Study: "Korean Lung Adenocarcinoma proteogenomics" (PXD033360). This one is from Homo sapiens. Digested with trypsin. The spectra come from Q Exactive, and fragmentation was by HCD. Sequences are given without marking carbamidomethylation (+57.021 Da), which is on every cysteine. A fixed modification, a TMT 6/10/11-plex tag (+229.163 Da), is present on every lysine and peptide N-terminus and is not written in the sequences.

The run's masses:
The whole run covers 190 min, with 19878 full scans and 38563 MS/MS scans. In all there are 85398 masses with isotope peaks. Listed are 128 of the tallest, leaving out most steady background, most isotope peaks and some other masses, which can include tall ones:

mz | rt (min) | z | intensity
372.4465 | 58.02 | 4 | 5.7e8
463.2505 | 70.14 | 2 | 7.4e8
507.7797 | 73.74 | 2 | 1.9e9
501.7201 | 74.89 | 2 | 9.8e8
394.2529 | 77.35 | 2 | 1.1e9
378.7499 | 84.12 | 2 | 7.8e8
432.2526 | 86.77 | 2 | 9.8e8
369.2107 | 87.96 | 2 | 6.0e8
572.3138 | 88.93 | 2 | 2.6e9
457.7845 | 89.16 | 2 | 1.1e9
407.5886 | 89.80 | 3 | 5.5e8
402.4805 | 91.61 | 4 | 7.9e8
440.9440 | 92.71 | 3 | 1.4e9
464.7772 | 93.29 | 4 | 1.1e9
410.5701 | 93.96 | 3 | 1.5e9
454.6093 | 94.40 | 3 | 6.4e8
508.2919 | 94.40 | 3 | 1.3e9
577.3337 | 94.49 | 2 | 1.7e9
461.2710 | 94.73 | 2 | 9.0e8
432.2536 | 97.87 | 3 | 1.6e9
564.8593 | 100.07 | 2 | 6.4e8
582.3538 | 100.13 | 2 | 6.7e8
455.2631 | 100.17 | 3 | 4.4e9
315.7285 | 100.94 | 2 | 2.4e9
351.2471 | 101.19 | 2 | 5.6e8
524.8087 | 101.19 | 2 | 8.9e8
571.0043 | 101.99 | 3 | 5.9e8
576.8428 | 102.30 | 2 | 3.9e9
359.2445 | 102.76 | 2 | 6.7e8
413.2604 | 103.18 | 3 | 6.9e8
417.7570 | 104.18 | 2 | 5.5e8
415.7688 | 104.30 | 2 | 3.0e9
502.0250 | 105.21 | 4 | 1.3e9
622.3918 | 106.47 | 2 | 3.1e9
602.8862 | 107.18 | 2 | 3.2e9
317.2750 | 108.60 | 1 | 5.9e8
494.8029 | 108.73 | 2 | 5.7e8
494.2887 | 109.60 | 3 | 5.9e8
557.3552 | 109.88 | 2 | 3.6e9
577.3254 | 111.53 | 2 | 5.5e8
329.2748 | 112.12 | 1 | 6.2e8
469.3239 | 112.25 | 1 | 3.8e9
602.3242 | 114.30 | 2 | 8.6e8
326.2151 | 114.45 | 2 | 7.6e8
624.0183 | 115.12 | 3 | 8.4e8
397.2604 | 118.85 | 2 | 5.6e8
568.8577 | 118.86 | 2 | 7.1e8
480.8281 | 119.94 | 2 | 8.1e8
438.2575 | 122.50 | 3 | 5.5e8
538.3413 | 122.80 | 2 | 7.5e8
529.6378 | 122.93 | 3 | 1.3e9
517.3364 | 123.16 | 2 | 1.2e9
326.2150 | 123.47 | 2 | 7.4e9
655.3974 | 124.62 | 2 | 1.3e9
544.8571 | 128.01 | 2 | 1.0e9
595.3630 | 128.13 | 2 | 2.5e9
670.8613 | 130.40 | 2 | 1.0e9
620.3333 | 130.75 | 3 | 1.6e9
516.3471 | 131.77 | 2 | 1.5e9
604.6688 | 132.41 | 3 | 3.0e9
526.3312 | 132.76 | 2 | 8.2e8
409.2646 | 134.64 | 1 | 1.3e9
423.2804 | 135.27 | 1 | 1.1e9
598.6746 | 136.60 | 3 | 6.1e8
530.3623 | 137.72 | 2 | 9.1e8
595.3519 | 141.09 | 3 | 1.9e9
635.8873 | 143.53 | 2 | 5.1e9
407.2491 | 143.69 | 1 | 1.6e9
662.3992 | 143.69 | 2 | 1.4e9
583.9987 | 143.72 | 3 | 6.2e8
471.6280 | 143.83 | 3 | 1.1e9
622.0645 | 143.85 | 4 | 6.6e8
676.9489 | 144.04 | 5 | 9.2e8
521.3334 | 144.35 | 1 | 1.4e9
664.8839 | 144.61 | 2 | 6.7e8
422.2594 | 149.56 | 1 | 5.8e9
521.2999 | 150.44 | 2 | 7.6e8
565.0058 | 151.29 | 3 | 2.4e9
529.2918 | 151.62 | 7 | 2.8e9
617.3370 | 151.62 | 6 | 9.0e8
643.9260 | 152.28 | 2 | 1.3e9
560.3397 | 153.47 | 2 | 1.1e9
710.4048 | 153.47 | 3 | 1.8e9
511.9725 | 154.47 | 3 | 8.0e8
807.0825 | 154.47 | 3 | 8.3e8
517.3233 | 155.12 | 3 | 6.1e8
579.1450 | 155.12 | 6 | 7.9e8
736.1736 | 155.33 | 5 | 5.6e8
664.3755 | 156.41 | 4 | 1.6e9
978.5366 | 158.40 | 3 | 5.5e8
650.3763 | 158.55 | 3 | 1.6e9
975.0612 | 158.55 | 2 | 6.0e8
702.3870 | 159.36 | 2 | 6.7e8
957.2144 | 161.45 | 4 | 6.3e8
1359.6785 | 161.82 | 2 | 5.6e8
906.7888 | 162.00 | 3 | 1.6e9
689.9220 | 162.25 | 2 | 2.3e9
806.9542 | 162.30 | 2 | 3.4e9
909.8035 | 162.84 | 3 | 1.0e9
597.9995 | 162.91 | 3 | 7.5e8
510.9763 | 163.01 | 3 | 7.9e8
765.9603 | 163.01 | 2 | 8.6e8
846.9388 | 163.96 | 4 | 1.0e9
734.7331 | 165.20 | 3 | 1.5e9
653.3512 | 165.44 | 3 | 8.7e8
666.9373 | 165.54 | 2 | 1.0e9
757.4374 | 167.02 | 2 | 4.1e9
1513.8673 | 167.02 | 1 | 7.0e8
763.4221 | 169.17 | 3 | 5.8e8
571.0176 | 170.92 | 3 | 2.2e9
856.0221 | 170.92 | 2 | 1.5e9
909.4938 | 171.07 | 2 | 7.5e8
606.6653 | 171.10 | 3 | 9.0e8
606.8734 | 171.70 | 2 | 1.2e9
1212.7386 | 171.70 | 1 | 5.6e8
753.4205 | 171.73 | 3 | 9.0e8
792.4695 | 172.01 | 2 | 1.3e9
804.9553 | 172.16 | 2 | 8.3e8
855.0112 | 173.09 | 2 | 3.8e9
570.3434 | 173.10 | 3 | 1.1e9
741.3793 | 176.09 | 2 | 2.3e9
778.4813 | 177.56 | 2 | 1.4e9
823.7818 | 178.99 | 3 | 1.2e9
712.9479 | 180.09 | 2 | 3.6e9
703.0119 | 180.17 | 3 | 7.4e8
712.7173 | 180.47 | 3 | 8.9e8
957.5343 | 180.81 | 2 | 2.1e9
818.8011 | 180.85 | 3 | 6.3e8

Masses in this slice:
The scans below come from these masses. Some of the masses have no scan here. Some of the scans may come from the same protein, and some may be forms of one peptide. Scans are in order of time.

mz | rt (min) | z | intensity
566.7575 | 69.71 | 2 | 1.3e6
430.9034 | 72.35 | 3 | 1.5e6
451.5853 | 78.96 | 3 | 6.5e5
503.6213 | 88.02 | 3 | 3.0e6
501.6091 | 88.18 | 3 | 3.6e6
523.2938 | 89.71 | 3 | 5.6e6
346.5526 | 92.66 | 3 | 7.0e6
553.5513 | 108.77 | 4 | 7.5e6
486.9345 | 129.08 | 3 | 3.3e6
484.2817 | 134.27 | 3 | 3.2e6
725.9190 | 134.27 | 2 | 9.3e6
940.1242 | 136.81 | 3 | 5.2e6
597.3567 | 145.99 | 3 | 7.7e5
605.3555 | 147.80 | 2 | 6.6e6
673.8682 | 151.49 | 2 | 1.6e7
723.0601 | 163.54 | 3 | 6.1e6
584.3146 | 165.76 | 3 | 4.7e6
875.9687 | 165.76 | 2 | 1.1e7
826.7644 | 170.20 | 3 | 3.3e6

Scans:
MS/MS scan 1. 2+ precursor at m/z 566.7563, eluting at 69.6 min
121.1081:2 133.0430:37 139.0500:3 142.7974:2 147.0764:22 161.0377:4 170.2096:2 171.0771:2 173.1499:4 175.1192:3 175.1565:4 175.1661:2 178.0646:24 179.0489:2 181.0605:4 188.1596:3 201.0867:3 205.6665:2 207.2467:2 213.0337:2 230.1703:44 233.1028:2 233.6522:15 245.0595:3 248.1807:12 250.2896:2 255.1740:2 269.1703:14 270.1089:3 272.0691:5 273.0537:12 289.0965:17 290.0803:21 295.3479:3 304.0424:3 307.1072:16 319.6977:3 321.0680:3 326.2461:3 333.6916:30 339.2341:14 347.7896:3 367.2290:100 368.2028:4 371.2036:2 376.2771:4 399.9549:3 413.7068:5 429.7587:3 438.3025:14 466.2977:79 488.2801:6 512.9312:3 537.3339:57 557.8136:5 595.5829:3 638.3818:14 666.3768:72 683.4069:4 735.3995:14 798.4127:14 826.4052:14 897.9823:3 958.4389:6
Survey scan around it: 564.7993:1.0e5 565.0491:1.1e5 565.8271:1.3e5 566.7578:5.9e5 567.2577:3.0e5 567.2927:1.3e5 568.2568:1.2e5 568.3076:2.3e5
Shortlist:
1. HVAECCQ (confident)
Source protein: TNFAIP3-interacting protein 2 (TNIP2, Q8NFZ5)
Fragment assignments: y1 at 147.0764, y2 at 307.1072, b1 at 367.2290, b2 at 466.2977, b3 at 537.3339, b4 at 666.3768, b4^2+ at 333.6916, b5 at 826.4052, b5^2+ at 413.7068, y2-H2O at 289.0965, y2-NH3 at 290.0803, a1 at 339.2341, a2 at 438.3025, a4 at 638.3818, a5 at 798.4127, int AE at 201.0867, int CC at 321.0680, Imm-C(cam) at 133.0430, tag ion at 230.1703

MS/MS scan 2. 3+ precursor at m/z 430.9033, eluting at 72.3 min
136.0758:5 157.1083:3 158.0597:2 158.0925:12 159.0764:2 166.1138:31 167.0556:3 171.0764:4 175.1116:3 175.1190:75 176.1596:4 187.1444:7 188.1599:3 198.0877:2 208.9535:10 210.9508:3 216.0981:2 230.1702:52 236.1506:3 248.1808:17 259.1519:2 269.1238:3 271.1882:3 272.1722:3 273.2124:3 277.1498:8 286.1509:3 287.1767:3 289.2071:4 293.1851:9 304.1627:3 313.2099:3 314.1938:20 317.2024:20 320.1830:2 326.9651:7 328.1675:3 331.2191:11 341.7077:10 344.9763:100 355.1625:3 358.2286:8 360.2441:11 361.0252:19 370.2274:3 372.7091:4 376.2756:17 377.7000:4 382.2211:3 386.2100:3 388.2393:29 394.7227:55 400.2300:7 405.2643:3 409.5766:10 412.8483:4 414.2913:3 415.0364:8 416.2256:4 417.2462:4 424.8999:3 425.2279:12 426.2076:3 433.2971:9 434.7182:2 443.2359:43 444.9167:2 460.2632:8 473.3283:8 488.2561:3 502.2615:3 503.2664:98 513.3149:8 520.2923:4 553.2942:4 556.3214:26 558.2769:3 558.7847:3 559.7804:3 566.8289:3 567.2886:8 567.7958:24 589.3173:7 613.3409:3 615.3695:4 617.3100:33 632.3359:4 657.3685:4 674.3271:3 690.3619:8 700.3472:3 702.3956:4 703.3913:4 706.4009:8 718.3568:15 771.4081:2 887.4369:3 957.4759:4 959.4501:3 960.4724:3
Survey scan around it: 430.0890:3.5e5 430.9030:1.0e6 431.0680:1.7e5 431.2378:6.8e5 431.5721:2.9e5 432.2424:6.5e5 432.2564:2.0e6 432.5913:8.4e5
Shortlist:
1. SADNTLERR (confident)
Source protein: Membrane-associated guanylate kinase, WW and PDZ domain-containing protein 1 (MAGI1, Q96QZ7)
Fragment assignments: y1 at 175.1190, y2 at 331.2191, y2^2+ at 166.1138, y3 at 460.2632, y4^2+ at 287.1767, y6^2+ at 394.7227, b1 at 317.2024, b2 at 388.2393, b3 at 503.2664, b4 at 617.3100, b5 at 718.3568, y1-H2O at 157.1083, y1-NH3 at 158.0925, y2-H2O at 313.2099, y2-NH3 at 314.1938, y3-NH3 at 443.2359, y4-NH3 at 556.3214, y5-NH3 at 657.3685, y6-NH3 at 771.4081, y6-NH3^2+ at 386.2100, y8-NH3 at 957.4759, b2-H2O at 370.2274, b5-H2O at 700.3472, a1 at 289.2071, a2 at 360.2441, a4 at 589.3173, a5 at 690.3619, parent-H2O^3+ at 424.8999, parent-NH3^3+ at 425.2279, int NT-H2O at 198.0877, int NT at 216.0981, int ER at 286.1509, tag ion at 230.1702

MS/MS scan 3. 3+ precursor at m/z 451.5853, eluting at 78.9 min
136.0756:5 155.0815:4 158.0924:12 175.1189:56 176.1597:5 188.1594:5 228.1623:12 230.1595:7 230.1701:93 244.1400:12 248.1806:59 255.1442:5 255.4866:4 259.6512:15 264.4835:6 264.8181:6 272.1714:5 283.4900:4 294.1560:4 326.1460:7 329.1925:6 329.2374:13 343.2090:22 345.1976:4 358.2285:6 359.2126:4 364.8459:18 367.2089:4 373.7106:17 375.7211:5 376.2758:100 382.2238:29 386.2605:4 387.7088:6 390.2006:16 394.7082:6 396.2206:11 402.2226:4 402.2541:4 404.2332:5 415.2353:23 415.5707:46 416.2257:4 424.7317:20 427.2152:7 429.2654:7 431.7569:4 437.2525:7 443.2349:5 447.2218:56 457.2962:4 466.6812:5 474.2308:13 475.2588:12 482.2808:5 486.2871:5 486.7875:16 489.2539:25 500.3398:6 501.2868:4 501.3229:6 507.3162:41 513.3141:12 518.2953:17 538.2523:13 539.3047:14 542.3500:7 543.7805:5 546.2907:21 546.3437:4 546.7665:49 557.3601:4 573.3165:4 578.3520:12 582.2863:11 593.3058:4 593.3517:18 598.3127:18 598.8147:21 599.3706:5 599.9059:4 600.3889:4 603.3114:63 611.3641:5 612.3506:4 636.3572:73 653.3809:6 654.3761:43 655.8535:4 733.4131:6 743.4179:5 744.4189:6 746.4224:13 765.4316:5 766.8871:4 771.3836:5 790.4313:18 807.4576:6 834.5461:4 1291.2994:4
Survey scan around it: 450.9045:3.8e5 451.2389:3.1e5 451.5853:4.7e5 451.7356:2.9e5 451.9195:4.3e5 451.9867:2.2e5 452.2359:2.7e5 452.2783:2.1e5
Shortlist:
1. CGVGPPGRAPR (confident)
Source protein: Sialoadhesin (SIGLEC1, Q9BZZ2)
Fragment assignments: y1 at 175.1189, y2 at 272.1714, y3 at 343.2090, y6 at 653.3809, y7^2+ at 375.7211, y8 at 807.4576, y8^2+ at 404.2332, y10^2+ at 482.2808, b1 at 390.2006, b2 at 447.2218, b3 at 546.2907, b4 at 603.3114, y1-NH3 at 158.0924, y2-NH3 at 255.1442, y5-NH3 at 539.3047, y6-NH3 at 636.3572, y7-NH3 at 733.4131, y7-NH3^2+ at 367.2089, y8-NH3 at 790.4313, a3 at 518.2953, tag ion at 230.1701

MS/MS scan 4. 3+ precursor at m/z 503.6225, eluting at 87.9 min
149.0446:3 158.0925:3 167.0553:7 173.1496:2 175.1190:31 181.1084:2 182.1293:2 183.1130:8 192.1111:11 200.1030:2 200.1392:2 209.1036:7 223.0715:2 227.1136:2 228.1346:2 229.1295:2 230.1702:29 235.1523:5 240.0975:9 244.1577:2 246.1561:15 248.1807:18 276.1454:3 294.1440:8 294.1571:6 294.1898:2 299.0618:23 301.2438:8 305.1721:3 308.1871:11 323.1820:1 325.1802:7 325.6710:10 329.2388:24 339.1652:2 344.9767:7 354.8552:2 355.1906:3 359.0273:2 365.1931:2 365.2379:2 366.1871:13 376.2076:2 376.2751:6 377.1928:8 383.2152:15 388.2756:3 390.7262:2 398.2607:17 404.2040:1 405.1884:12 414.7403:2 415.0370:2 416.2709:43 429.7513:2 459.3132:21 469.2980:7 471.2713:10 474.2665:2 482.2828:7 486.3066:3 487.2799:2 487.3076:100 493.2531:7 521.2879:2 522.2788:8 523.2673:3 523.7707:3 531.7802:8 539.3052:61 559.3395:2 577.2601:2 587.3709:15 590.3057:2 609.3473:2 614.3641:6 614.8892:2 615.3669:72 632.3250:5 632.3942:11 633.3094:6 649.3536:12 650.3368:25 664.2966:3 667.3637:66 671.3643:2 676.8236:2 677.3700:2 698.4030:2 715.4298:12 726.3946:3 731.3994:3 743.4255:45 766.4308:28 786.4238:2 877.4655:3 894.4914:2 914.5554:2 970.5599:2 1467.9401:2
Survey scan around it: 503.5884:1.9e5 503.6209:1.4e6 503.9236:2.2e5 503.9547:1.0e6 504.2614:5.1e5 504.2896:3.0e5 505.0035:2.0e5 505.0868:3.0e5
Shortlist:
1. VSAQQVQGVHAR (confident)
Source protein: Secreted phosphoprotein 24 (SPP2, Q13103)
Fragment assignments: y1 at 175.1190, y2 at 246.1561, y3 at 383.2152, y3^2+ at 192.1111, y4 at 482.2828, y5 at 539.3052, y6 at 667.3637, y7 at 766.4308, y8 at 894.4914, b1 at 329.2388, b2 at 416.2709, b3 at 487.3076, b4 at 615.3669, b5 at 743.4255, b7 at 970.5599, y1-NH3 at 158.0925, y2-NH3 at 229.1295, y3-NH3 at 366.1871, y5-NH3 at 522.2788, y6-NH3 at 650.3368, y6-NH3^2+ at 325.6710, y8-NH3 at 877.4655, b2-H2O at 398.2607, b3-H2O at 469.2980, b5-NH3 at 726.3946, a1 at 301.2438, a2 at 388.2756, a3 at 459.3132, a4 at 587.3709, a5 at 715.4298, int HA-CO at 181.1084, int AQ at 200.1030, int QV-CO at 200.1392, int HA at 209.1036, int QV at 228.1346, int GVH at 294.1571, int GVHA at 365.1931, tag ion at 230.1702

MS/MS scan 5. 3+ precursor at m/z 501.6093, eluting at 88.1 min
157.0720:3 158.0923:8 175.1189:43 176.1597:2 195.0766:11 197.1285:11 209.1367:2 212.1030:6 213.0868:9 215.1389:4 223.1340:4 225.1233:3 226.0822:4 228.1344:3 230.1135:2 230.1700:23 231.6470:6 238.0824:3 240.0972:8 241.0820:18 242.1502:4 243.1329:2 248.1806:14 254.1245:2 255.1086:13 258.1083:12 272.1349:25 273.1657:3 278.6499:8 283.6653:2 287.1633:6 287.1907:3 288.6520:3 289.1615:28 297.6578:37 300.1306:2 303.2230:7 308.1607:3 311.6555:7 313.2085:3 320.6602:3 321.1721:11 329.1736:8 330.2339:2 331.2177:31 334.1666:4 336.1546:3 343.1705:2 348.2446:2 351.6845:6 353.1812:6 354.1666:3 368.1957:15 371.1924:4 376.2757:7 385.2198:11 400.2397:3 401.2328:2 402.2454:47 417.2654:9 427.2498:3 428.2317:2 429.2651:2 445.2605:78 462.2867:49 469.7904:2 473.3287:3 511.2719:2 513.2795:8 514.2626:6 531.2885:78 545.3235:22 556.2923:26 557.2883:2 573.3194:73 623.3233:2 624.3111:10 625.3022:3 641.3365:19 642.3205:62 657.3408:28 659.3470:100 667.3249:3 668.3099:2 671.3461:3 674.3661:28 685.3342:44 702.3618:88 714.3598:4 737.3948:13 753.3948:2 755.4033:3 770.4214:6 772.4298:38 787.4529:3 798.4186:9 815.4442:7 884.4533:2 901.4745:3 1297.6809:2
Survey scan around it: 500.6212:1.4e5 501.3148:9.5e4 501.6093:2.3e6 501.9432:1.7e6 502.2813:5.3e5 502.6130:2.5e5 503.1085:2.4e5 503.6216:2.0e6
Shortlist: unassigned

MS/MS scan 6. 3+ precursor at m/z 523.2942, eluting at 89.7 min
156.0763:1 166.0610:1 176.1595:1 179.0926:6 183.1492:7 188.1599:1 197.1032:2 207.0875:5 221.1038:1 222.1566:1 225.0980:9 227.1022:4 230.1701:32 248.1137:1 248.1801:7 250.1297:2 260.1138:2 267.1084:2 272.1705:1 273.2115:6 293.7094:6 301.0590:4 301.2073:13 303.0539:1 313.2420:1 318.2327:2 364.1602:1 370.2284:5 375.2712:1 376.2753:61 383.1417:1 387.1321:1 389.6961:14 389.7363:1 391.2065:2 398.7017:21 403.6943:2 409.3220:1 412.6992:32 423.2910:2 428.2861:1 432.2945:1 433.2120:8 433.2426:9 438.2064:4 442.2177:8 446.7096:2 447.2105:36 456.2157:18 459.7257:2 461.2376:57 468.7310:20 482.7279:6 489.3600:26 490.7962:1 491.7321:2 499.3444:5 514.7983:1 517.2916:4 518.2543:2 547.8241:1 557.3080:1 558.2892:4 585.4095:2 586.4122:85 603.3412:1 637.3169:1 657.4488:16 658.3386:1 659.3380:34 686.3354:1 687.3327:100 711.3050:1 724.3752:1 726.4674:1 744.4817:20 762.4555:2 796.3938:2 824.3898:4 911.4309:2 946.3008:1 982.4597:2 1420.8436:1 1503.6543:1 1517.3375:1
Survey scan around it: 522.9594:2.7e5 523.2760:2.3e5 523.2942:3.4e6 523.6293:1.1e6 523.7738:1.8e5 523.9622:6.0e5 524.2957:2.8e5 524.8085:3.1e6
Shortlist:
1. ACPEHSAPIK (confident)
Source protein: Sialin (SLC17A5, Q9NRA2)
Fragment assignments: y1 at 376.2753, y2 at 489.3600, y3 at 586.4122, y3^2+ at 293.7094, y4 at 657.4488, y5 at 744.4817, b1 at 301.2073, b2 at 461.2376, b3 at 558.2892, b4 at 687.3327, b5 at 824.3898, b5^2+ at 412.6992, b6 at 911.4309, b6^2+ at 456.2157, b7 at 982.4597, b7^2+ at 491.7321, y5-H2O at 726.4674, b5-H2O^2+ at 403.6943, b6-H2O^2+ at 447.2105, b7-H2O^2+ at 482.7279, a1 at 273.2115, a2 at 433.2426, a4 at 659.3380, a5 at 796.3938, parent-H2O^3+ at 517.2916, int HS-CO at 197.1032, int HS-H2O at 207.0875, int HS at 225.0980, int PE at 227.1022, int EH at 267.1084, int PEH at 364.1602, int CPE at 387.1321, tag ion at 230.1701

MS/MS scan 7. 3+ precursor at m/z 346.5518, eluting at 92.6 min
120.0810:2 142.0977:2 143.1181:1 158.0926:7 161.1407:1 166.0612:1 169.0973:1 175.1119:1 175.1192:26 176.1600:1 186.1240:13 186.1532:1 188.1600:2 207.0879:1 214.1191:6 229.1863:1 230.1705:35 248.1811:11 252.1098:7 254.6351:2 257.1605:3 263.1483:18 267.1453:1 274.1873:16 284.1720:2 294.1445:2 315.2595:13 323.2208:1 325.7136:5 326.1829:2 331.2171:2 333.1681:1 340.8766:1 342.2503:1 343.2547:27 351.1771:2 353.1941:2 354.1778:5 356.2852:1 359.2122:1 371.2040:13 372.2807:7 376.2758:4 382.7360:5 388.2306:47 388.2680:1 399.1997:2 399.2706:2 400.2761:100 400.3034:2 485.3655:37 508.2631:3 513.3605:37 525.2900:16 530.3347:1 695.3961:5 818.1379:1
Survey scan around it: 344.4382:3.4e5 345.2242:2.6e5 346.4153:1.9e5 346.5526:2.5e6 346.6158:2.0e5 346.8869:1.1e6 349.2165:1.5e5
Shortlist:
1. LGLHNVR (confident)
Source protein: Aspartate--tRNA ligase, cytoplasmic (DARS1, P14868)
Fragment assignments: y1 at 175.1192, y2 at 274.1873, y3 at 388.2306, y4 at 525.2900, y4^2+ at 263.1483, y6 at 695.3961, b1 at 343.2547, b2 at 400.2761, b3 at 513.3605, b4^2+ at 325.7136, b5^2+ at 382.7360, y1-NH3 at 158.0926, y2-NH3 at 257.1605, y3-NH3 at 371.2040, y4-NH3 at 508.2631, y4-NH3^2+ at 254.6351, a1 at 315.2595, a2 at 372.2807, a3 at 485.3655, parent-NH3^3+ at 340.8766, int NV-CO at 186.1240, int NV at 214.1191, int HN at 252.1098, int HNV at 351.1771, tag ion at 230.1705

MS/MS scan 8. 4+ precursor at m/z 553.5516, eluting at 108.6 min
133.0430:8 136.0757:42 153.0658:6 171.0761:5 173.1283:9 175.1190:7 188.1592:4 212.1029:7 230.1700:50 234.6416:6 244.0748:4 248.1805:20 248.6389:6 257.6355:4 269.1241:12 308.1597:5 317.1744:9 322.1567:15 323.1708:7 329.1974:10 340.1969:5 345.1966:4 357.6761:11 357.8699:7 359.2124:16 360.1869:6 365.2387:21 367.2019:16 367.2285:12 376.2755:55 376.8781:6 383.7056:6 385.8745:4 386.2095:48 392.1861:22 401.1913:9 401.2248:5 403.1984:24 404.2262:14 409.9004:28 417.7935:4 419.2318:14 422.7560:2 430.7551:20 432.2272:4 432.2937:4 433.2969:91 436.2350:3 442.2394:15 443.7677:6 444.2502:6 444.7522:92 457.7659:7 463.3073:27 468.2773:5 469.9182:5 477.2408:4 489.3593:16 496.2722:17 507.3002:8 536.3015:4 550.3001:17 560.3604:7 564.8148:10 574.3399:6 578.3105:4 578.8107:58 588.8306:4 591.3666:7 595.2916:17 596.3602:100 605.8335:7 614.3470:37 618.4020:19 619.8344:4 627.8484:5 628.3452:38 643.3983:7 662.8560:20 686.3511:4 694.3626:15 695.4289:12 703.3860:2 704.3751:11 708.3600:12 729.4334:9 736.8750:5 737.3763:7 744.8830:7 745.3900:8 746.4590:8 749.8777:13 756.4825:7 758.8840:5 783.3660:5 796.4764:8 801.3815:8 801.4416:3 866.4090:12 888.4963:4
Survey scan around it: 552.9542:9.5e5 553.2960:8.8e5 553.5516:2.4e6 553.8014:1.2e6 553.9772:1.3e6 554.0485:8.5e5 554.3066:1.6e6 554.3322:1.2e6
Shortlist:
1. VRGDGSIVYLDGDRTNSR at M+2 (doubtful)
Source protein: Deubiquitinating protein VCPIP1 (VCPIP1, Q96JH7), if the peptide is right
Fragment assignments: y1 at 175.1190, y4 at 477.2408, y5^2+ at 317.1744, y7^2+ at 403.1984, b4^2+ at 329.1974, b6 at 801.4416, b6^2+ at 401.2248, b7^2+ at 457.7659, b8^2+ at 507.3002, b9^2+ at 588.8306, b14^3+ at 578.3105, Imm-Y at 136.0757, tag ion at 230.1700

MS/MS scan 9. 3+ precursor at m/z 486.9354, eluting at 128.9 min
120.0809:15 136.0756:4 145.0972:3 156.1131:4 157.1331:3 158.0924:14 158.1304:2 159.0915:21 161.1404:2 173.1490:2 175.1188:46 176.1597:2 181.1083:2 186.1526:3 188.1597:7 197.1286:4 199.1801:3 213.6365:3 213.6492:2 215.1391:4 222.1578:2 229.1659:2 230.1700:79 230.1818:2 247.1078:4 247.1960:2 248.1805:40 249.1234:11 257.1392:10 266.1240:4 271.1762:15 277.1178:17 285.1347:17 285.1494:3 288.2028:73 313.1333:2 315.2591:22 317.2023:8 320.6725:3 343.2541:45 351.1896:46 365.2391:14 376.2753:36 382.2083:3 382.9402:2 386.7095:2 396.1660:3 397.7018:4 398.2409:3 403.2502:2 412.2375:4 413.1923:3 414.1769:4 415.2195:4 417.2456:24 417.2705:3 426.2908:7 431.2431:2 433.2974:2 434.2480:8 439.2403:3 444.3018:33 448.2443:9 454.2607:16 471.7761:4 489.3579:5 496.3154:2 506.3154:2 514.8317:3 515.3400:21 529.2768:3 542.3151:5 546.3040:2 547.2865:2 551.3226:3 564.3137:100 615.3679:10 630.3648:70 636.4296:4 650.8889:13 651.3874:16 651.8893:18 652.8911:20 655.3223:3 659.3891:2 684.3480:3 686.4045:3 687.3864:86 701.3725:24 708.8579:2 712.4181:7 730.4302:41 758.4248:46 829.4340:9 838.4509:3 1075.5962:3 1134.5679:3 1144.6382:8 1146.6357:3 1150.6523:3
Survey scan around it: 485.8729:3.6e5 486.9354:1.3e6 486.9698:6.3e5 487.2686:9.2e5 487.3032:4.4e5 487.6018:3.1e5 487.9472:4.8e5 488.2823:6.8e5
Shortlist:
1. ITADGAHFELR (confident)
Source protein: Calcium homeostasis endoplasmic reticulum protein (CHERP, Q8IWX8)
Fragment assignments: y1 at 175.1188, y2 at 288.2028, y3 at 417.2456, y4 at 564.3137, y5 at 701.3725, y5^2+ at 351.1896, y6^2+ at 386.7095, y7 at 829.4340, y7^2+ at 415.2195, b1 at 343.2541, b2 at 444.3018, b3 at 515.3400, b4 at 630.3648, b5 at 687.3864, b6 at 758.4248, b7^2+ at 448.2443, y1-NH3 at 158.0924, y2-NH3 at 271.1762, y4-H2O at 546.3040, y4-NH3 at 547.2865, y5-NH3 at 684.3480, b2-H2O at 426.2908, b7-H2O^2+ at 439.2403, a1 at 315.2591, a5 at 659.3891, a6 at 730.4302, int FE-CO at 249.1234, int HF-CO at 257.1392, int GAH at 266.1240, int FE at 277.1178, int HF at 285.1347, int HFE-H2O at 396.1660, int GAHF at 413.1923, int HFE at 414.1769, Imm-F at 120.0809, tag ion at 230.1700

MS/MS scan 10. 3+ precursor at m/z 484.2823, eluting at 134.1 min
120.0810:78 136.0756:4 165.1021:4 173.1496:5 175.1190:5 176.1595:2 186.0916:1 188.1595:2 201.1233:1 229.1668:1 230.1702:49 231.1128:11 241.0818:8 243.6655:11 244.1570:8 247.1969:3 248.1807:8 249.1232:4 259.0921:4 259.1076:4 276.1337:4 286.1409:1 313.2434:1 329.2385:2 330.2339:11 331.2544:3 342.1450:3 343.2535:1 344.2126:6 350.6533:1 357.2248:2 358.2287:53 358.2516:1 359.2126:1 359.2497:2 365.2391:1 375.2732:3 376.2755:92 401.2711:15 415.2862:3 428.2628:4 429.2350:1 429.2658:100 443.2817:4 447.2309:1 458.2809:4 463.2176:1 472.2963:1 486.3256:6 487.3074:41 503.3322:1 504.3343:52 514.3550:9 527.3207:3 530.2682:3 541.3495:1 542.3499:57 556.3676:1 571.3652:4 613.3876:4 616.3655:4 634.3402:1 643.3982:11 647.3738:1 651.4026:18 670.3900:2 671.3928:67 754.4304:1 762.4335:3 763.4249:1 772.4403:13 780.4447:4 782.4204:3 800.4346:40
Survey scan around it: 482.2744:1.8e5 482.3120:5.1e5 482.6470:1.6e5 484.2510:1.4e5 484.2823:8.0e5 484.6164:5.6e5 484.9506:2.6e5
Shortlist:
1. QALEEFQK (confident)
Source protein: Complement component C8 beta chain (C8B, P07358)
Fragment assignments: y1 at 376.2755, y2 at 504.3343, y3 at 651.4026, y4 at 780.4447, b1 at 358.2287, b2 at 429.2658, b3 at 542.3499, b4 at 671.3928, b5 at 800.4346, y1-NH3 at 359.2497, y2-H2O at 486.3256, y2-NH3 at 487.3074, y2-NH3^2+ at 244.1570, y4-H2O at 762.4335, y4-NH3 at 763.4249, b5-H2O at 782.4204, a1 at 330.2339, a2 at 401.2711, a3 at 514.3550, a4 at 643.3982, a5 at 772.4403, int EE-H2O at 241.0818, int EE at 259.0921, int FQ at 276.1337, Imm-F at 120.0810, tag ion at 230.1702

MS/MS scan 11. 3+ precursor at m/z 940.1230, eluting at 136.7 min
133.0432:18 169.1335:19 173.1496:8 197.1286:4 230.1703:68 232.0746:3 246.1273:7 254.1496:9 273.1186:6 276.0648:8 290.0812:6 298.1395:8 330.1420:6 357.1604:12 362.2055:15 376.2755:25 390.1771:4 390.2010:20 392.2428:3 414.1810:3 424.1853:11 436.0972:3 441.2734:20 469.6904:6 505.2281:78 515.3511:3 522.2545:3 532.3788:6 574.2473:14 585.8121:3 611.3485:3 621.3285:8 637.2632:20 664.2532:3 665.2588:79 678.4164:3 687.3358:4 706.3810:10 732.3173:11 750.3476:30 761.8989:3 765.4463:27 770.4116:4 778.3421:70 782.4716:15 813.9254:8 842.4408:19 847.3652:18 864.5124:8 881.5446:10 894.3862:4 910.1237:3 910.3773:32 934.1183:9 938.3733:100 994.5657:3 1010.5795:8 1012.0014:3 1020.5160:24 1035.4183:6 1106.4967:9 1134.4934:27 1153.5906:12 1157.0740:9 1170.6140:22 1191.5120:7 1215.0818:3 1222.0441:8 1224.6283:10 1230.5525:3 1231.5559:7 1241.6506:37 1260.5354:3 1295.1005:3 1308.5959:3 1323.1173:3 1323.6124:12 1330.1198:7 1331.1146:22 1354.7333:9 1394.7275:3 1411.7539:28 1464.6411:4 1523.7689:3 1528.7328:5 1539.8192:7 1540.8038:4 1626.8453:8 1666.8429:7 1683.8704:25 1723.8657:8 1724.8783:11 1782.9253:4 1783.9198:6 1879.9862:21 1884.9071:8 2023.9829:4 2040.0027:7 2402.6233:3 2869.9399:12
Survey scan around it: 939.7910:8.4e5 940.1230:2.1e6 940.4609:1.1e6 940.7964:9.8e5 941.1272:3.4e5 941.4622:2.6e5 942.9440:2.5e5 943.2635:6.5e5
Shortlist:
1. CDCICPVGSQGLACEVSYRK at M+1 (confident)
Source protein: Complement component C8 beta chain (C8B, P07358)
Fragment assignments: y1 at 376.2755, y2 at 532.3788, y4 at 782.4716, y5 at 881.5446, y5^2+ at 441.2734, y6 at 1010.5795, y7 at 1170.6140, y7^2+ at 585.8121, y8 at 1241.6506, y8^2+ at 621.3285, y9 at 1354.7333, y10 at 1411.7539, y10^2+ at 706.3810, y11 at 1539.8192, y11^2+ at 770.4116, y12 at 1626.8453, y12^2+ at 813.9254, y13 at 1683.8704, y13^2+ at 842.4408, y14 at 1782.9253, y15 at 1879.9862, y16 at 2040.0027, y16^2+ at 1020.5160, y18^2+ at 1157.0740, b1 at 390.2010, b2 at 505.2281, b3 at 665.2588, b4 at 778.3421, b5 at 938.3733, b6 at 1035.4183, b7 at 1134.4934, b8 at 1191.5120, y2-NH3 at 515.3511, y3-NH3 at 678.4164, y4-NH3 at 765.4463, y5-NH3 at 864.5124, y7-NH3 at 1153.5906, y8-NH3 at 1224.6283, y10-NH3 at 1394.7275, y11-NH3^2+ at 761.8989, y13-NH3 at 1666.8429, y16-NH3^2+ at 1012.0014, b9-H2O at 1260.5354, a1 at 362.2055, a3 at 637.2632, a4 at 750.3476, a5 at 910.3773, a7 at 1106.4967, parent-NH3^3+ at 934.1183, int PV-CO at 169.1335, int PV at 197.1286, int AC at 232.0746, int PVG at 254.1496, int GSQ at 273.1186, int DC at 276.0648, int CE at 290.0812, int GSQG at 330.1420, int CPV at 357.1604, int CPVG at 414.1810, Imm-C(cam) at 133.0432, tag ion at 230.1703, y14 iso1 at 1783.9198

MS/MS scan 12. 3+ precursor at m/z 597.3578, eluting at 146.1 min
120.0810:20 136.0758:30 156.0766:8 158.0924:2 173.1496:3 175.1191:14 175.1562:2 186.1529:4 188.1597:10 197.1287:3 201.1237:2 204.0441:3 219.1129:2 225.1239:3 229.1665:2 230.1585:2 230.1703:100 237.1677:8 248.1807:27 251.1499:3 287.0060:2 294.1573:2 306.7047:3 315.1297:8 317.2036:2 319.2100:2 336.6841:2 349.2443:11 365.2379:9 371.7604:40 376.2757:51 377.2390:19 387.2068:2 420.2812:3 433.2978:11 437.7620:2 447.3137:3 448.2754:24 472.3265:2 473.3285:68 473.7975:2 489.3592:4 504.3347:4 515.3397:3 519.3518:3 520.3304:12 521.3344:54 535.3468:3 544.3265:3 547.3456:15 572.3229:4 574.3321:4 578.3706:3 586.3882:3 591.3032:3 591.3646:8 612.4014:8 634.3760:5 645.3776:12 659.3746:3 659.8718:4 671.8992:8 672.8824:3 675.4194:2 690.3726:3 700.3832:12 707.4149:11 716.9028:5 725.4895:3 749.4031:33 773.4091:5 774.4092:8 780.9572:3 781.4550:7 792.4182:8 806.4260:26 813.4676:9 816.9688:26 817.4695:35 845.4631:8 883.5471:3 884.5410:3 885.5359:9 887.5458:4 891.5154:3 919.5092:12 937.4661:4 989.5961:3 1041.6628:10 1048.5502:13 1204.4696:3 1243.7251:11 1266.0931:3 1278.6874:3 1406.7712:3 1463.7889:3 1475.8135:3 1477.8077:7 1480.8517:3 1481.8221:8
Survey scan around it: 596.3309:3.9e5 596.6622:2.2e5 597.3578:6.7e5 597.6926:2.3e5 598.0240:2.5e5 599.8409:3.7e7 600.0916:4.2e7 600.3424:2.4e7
Shortlist:
1. FAVSDGLELRPK (confident)
Source protein: Solute carrier family 25 member 32 (SLC25A32, Q9H2D1)
Fragment assignments: y1 at 376.2757, y2 at 473.3285, y2^2+ at 237.1677, y4^2+ at 371.7604, y7 at 1041.6628, y7^2+ at 521.3344, y9 at 1243.7251, y10^2+ at 671.8992, y11^2+ at 707.4149, b1 at 377.2390, b2 at 448.2754, b3 at 547.3456, b4 at 634.3760, b5 at 749.4031, b6 at 806.4260, b7 at 919.5092, b8 at 1048.5502, b10^2+ at 659.3746, y3-NH3 at 612.4014, y3-NH3^2+ at 306.7047, y4-NH3 at 725.4895, a1 at 349.2443, a2 at 420.2812, a3 at 519.3518, a7 at 891.5154, Imm-F at 120.0810, tag ion at 230.1703, b10^2+ iso1 at 659.8718
Another precursor seems to contribute: EMTVTYIEASGK, charge 3, m/z 596.33; its peaks: y2 at 433.2978, y3 at 520.3304, b3 at 591.3032, y4 at 591.3646, b4 at 690.3726

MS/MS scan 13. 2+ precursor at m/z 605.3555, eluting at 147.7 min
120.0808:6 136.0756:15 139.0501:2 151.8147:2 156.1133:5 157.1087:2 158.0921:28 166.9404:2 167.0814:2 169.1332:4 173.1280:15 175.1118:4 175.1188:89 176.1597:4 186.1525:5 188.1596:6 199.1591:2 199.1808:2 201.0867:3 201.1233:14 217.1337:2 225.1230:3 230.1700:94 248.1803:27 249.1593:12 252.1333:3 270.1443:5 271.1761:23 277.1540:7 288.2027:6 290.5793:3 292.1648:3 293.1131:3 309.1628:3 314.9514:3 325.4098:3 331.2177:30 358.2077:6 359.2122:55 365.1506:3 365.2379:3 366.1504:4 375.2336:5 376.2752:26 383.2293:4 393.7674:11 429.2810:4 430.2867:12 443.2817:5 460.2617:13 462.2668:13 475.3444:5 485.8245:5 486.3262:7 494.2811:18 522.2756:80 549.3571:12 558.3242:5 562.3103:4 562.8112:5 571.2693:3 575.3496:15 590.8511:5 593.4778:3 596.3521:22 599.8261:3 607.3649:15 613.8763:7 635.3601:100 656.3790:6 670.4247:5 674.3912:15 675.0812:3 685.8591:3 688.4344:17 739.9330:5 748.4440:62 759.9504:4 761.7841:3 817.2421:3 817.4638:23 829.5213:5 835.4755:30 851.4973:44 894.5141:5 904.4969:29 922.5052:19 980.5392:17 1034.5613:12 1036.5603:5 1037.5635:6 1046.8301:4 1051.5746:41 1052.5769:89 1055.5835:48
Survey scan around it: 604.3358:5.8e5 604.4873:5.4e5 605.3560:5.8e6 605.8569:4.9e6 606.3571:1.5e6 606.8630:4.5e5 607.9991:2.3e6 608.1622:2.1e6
Shortlist:
1. EYILSSLR (confident)
Source protein: Sialin (SLC17A5, Q9NRA2)
Fragment assignments: y1 at 175.1188, y2 at 288.2027, y3 at 375.2336, y4 at 462.2668, y5 at 575.3496, y6 at 688.4344, y7 at 851.4973, b1 at 359.2122, b2 at 522.2756, b3 at 635.3601, b4 at 748.4440, b5 at 835.4755, b6 at 922.5052, y1-H2O at 157.1087, y1-NH3 at 158.0921, y2-NH3 at 271.1761, y3-NH3 at 358.2077, y5-NH3 at 558.3242, y6-H2O at 670.4247, b5-H2O at 817.4638, b6-H2O at 904.4969, a1 at 331.2177, a2 at 494.2811, a3 at 607.3649, a6 at 894.5141, parent-H2O^2+ at 596.3521, int LS-CO at 173.1280, int LS at 201.1233, int YI-CO at 249.1593, int YI at 277.1540, Imm-Y at 136.0756, tag ion at 230.1700

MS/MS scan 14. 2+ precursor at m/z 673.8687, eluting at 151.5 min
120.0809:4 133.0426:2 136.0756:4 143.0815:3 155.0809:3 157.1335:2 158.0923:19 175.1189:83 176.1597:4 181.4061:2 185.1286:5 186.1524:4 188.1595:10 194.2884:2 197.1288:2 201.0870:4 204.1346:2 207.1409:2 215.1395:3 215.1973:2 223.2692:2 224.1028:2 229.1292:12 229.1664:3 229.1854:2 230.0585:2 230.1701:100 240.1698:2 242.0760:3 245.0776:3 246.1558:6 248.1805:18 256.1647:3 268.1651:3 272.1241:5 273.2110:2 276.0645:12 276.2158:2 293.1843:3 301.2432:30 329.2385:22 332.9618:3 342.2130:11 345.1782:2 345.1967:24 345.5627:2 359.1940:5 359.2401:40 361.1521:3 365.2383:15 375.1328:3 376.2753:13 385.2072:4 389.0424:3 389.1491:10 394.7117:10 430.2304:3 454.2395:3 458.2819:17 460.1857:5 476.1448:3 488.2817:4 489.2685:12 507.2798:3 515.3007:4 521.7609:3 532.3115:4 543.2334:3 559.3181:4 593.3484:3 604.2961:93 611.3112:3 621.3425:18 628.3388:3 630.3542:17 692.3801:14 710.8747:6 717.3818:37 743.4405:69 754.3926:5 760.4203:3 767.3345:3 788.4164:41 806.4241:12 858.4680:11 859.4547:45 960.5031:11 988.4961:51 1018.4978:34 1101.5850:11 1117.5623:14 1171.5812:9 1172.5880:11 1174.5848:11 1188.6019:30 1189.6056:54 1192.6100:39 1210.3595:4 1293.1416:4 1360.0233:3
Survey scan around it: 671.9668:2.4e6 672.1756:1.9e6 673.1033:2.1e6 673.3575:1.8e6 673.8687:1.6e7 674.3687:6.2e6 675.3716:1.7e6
Shortlist:
1. VCDIAAELAR (confident)
Source protein: Importin-5 (IPO5, O00410)
Fragment assignments: y1 at 175.1189, y2 at 246.1558, y3 at 359.2401, y4 at 488.2817, y5 at 559.3181, y6 at 630.3542, y7 at 743.4405, y8 at 858.4680, y9 at 1018.4978, b1 at 329.2385, b2 at 489.2685, b3 at 604.2961, b4 at 717.3818, b5 at 788.4164, b6 at 859.4547, b7 at 988.4961, b8 at 1101.5850, y1-NH3 at 158.0923, y2-NH3 at 229.1292, y3-NH3 at 342.2130, a1 at 301.2432, a5 at 760.4203, a7 at 960.5031, int AA at 143.0815, int IA-CO at 157.1335, int IA at 185.1286, int AE at 201.0870, int IAA at 256.1647, int AAE at 272.1241, int CD at 276.0645, int IAAE at 385.2072, int CDI at 389.1491, int CDIA at 460.1857, Imm-C(cam) at 133.0426, tag ion at 230.1701

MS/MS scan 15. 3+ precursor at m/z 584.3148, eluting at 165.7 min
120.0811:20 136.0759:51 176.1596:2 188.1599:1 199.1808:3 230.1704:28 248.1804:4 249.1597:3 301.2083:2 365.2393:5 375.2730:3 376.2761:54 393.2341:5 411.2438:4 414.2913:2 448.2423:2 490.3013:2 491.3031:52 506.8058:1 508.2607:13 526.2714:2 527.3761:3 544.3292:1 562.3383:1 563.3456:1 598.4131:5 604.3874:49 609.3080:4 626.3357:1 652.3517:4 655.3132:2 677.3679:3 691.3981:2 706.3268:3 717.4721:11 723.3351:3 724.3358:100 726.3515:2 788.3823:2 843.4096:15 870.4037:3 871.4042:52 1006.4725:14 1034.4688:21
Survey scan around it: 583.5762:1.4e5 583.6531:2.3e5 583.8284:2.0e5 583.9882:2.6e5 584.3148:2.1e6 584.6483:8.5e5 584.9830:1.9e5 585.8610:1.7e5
Shortlist:
1. YDTDFYILDK (confident)
Source protein: Aspartate--tRNA ligase, cytoplasmic (DARS1, P14868)
Fragment assignments: y1 at 376.2761, y2 at 491.3031, y3 at 604.3874, y4 at 717.4721, b1 at 393.2341, b2 at 508.2607, b3 at 609.3080, b4 at 724.3358, b5 at 871.4042, b6 at 1034.4688, b4-H2O at 706.3268, a1 at 365.2393, a5 at 843.4096, a6 at 1006.4725, Imm-F at 120.0811, Imm-Y at 136.0759, tag ion at 230.1704

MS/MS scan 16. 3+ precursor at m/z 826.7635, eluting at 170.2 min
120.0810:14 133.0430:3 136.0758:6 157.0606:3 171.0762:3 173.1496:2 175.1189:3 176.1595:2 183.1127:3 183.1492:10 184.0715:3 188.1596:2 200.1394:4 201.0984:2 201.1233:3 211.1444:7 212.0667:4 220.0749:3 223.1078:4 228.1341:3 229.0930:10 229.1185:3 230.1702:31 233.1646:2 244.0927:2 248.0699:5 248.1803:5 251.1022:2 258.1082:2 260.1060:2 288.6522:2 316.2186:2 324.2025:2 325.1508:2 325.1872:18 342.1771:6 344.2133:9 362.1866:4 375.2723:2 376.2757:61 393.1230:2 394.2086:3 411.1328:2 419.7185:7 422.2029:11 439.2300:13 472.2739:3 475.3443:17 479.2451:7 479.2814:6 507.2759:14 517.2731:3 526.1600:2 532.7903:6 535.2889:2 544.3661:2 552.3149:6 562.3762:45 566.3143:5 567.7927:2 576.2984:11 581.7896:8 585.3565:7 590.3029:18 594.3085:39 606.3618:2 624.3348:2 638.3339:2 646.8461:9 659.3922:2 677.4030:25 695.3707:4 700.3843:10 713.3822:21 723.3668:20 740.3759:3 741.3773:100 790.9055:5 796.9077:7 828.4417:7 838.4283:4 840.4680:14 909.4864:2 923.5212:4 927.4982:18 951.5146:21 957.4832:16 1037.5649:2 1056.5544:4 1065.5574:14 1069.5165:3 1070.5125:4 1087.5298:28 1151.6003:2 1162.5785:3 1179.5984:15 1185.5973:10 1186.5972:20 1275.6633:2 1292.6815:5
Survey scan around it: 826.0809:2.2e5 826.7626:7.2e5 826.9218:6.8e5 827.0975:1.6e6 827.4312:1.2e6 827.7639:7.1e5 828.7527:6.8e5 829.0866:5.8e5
Shortlist:
1. NYSFPLNNLVCSYDSVK (confident)
Source protein: Deubiquitinating protein VCPIP1 (VCPIP1, Q96JH7)
Fragment assignments: y1 at 376.2757, y2 at 475.3443, y3 at 562.3762, y4 at 677.4030, y5 at 840.4680, y6 at 927.4982, y7 at 1087.5298, y8 at 1186.5972, b1 at 344.2133, b2 at 507.2759, b3 at 594.3085, b4 at 741.3773, b5 at 838.4283, b6 at 951.5146, b7 at 1065.5574, b8 at 1179.5984, b9 at 1292.6815, y3-H2O at 544.3661, y4-H2O at 659.3922, y6-H2O at 909.4864, y7-H2O at 1069.5165, y7-NH3 at 1070.5125, b3-H2O at 576.2984, b4-H2O at 723.3668, b8-NH3 at 1162.5785, b9-NH3 at 1275.6633, a1 at 316.2186, a2 at 479.2814, a3 at 566.3143, a4 at 713.3822, a6 at 923.5212, a7 at 1037.5649, a8 at 1151.6003, int PL-CO at 183.1492, int LN-CO at 200.1394, int NN-CO at 201.0984, int PL at 211.1444, int CS-CO at 220.0749, int YS-CO at 223.1078, int LN at 228.1341, int NN at 229.0930, int CS at 248.0699, int YS at 251.1022, int VC at 260.1060, int PLN at 325.1872, int LNN at 342.1771, int CSY-H2O at 393.1230, int CSY at 411.1328, int PLNN at 439.2300, int CSYD at 526.1600, int PLNNL at 552.3149, Imm-F at 120.0810, Imm-C(cam) at 133.0430, Imm-Y at 136.0758, tag ion at 230.1702

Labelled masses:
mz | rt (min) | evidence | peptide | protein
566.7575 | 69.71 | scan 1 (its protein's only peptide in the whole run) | HVAECCQ | TNIP2 (rests on one peptide)
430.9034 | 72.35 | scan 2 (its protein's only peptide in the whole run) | SADNTLERR | MAGI1 (rests on one peptide)
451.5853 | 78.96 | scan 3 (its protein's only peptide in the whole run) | CGVGPPGRAPR | SIGLEC1 (rests on one peptide)
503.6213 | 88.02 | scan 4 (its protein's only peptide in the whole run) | VSAQQVQGVHAR | SPP2 (rests on one peptide)
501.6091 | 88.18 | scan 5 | unlabelled | -
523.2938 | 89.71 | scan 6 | ACPEHSAPIK | SLC17A5
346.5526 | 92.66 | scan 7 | LGLHNVR | DARS1
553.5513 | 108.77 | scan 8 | VRGDGSIVYLDGDRTNSR at M+2 (only a guess) | VCPIP1, if the peptide is right
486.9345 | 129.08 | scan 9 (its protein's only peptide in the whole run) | ITADGAHFELR | CHERP (rests on one peptide)
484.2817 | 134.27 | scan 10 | QALEEFQK | C8B
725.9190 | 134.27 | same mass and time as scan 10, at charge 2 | QALEEFQK | C8B
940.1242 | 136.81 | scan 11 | CDCICPVGSQGLACEVSYRK at M+1 | C8B
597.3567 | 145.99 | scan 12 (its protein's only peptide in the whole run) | FAVSDGLELRPK | SLC25A32 (rests on one peptide)
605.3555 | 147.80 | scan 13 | EYILSSLR | SLC17A5
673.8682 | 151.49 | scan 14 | VCDIAAELAR | IPO5
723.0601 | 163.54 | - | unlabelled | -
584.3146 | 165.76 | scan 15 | YDTDFYILDK | DARS1
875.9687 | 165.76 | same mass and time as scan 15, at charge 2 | YDTDFYILDK | DARS1
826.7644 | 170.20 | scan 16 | NYSFPLNNLVCSYDSVK | VCPIP1

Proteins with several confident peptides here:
- Scans 6 and 13: 2 peptides of Sialin (SLC17A5, Q9NRA2). These scans cover residues 82-91 and 264-271 of its 495 residues.
- Scans 7 and 15: 2 peptides of Aspartate--tRNA ligase, cytoplasmic (DARS1, P14868). These scans cover residues 384-393 and 481-487 of its 501 residues.
- Scans 10 and 11: 2 peptides of Complement component C8 beta chain (C8B, P07358). These scans cover residues 491-498 and 521-540 of its 591 residues.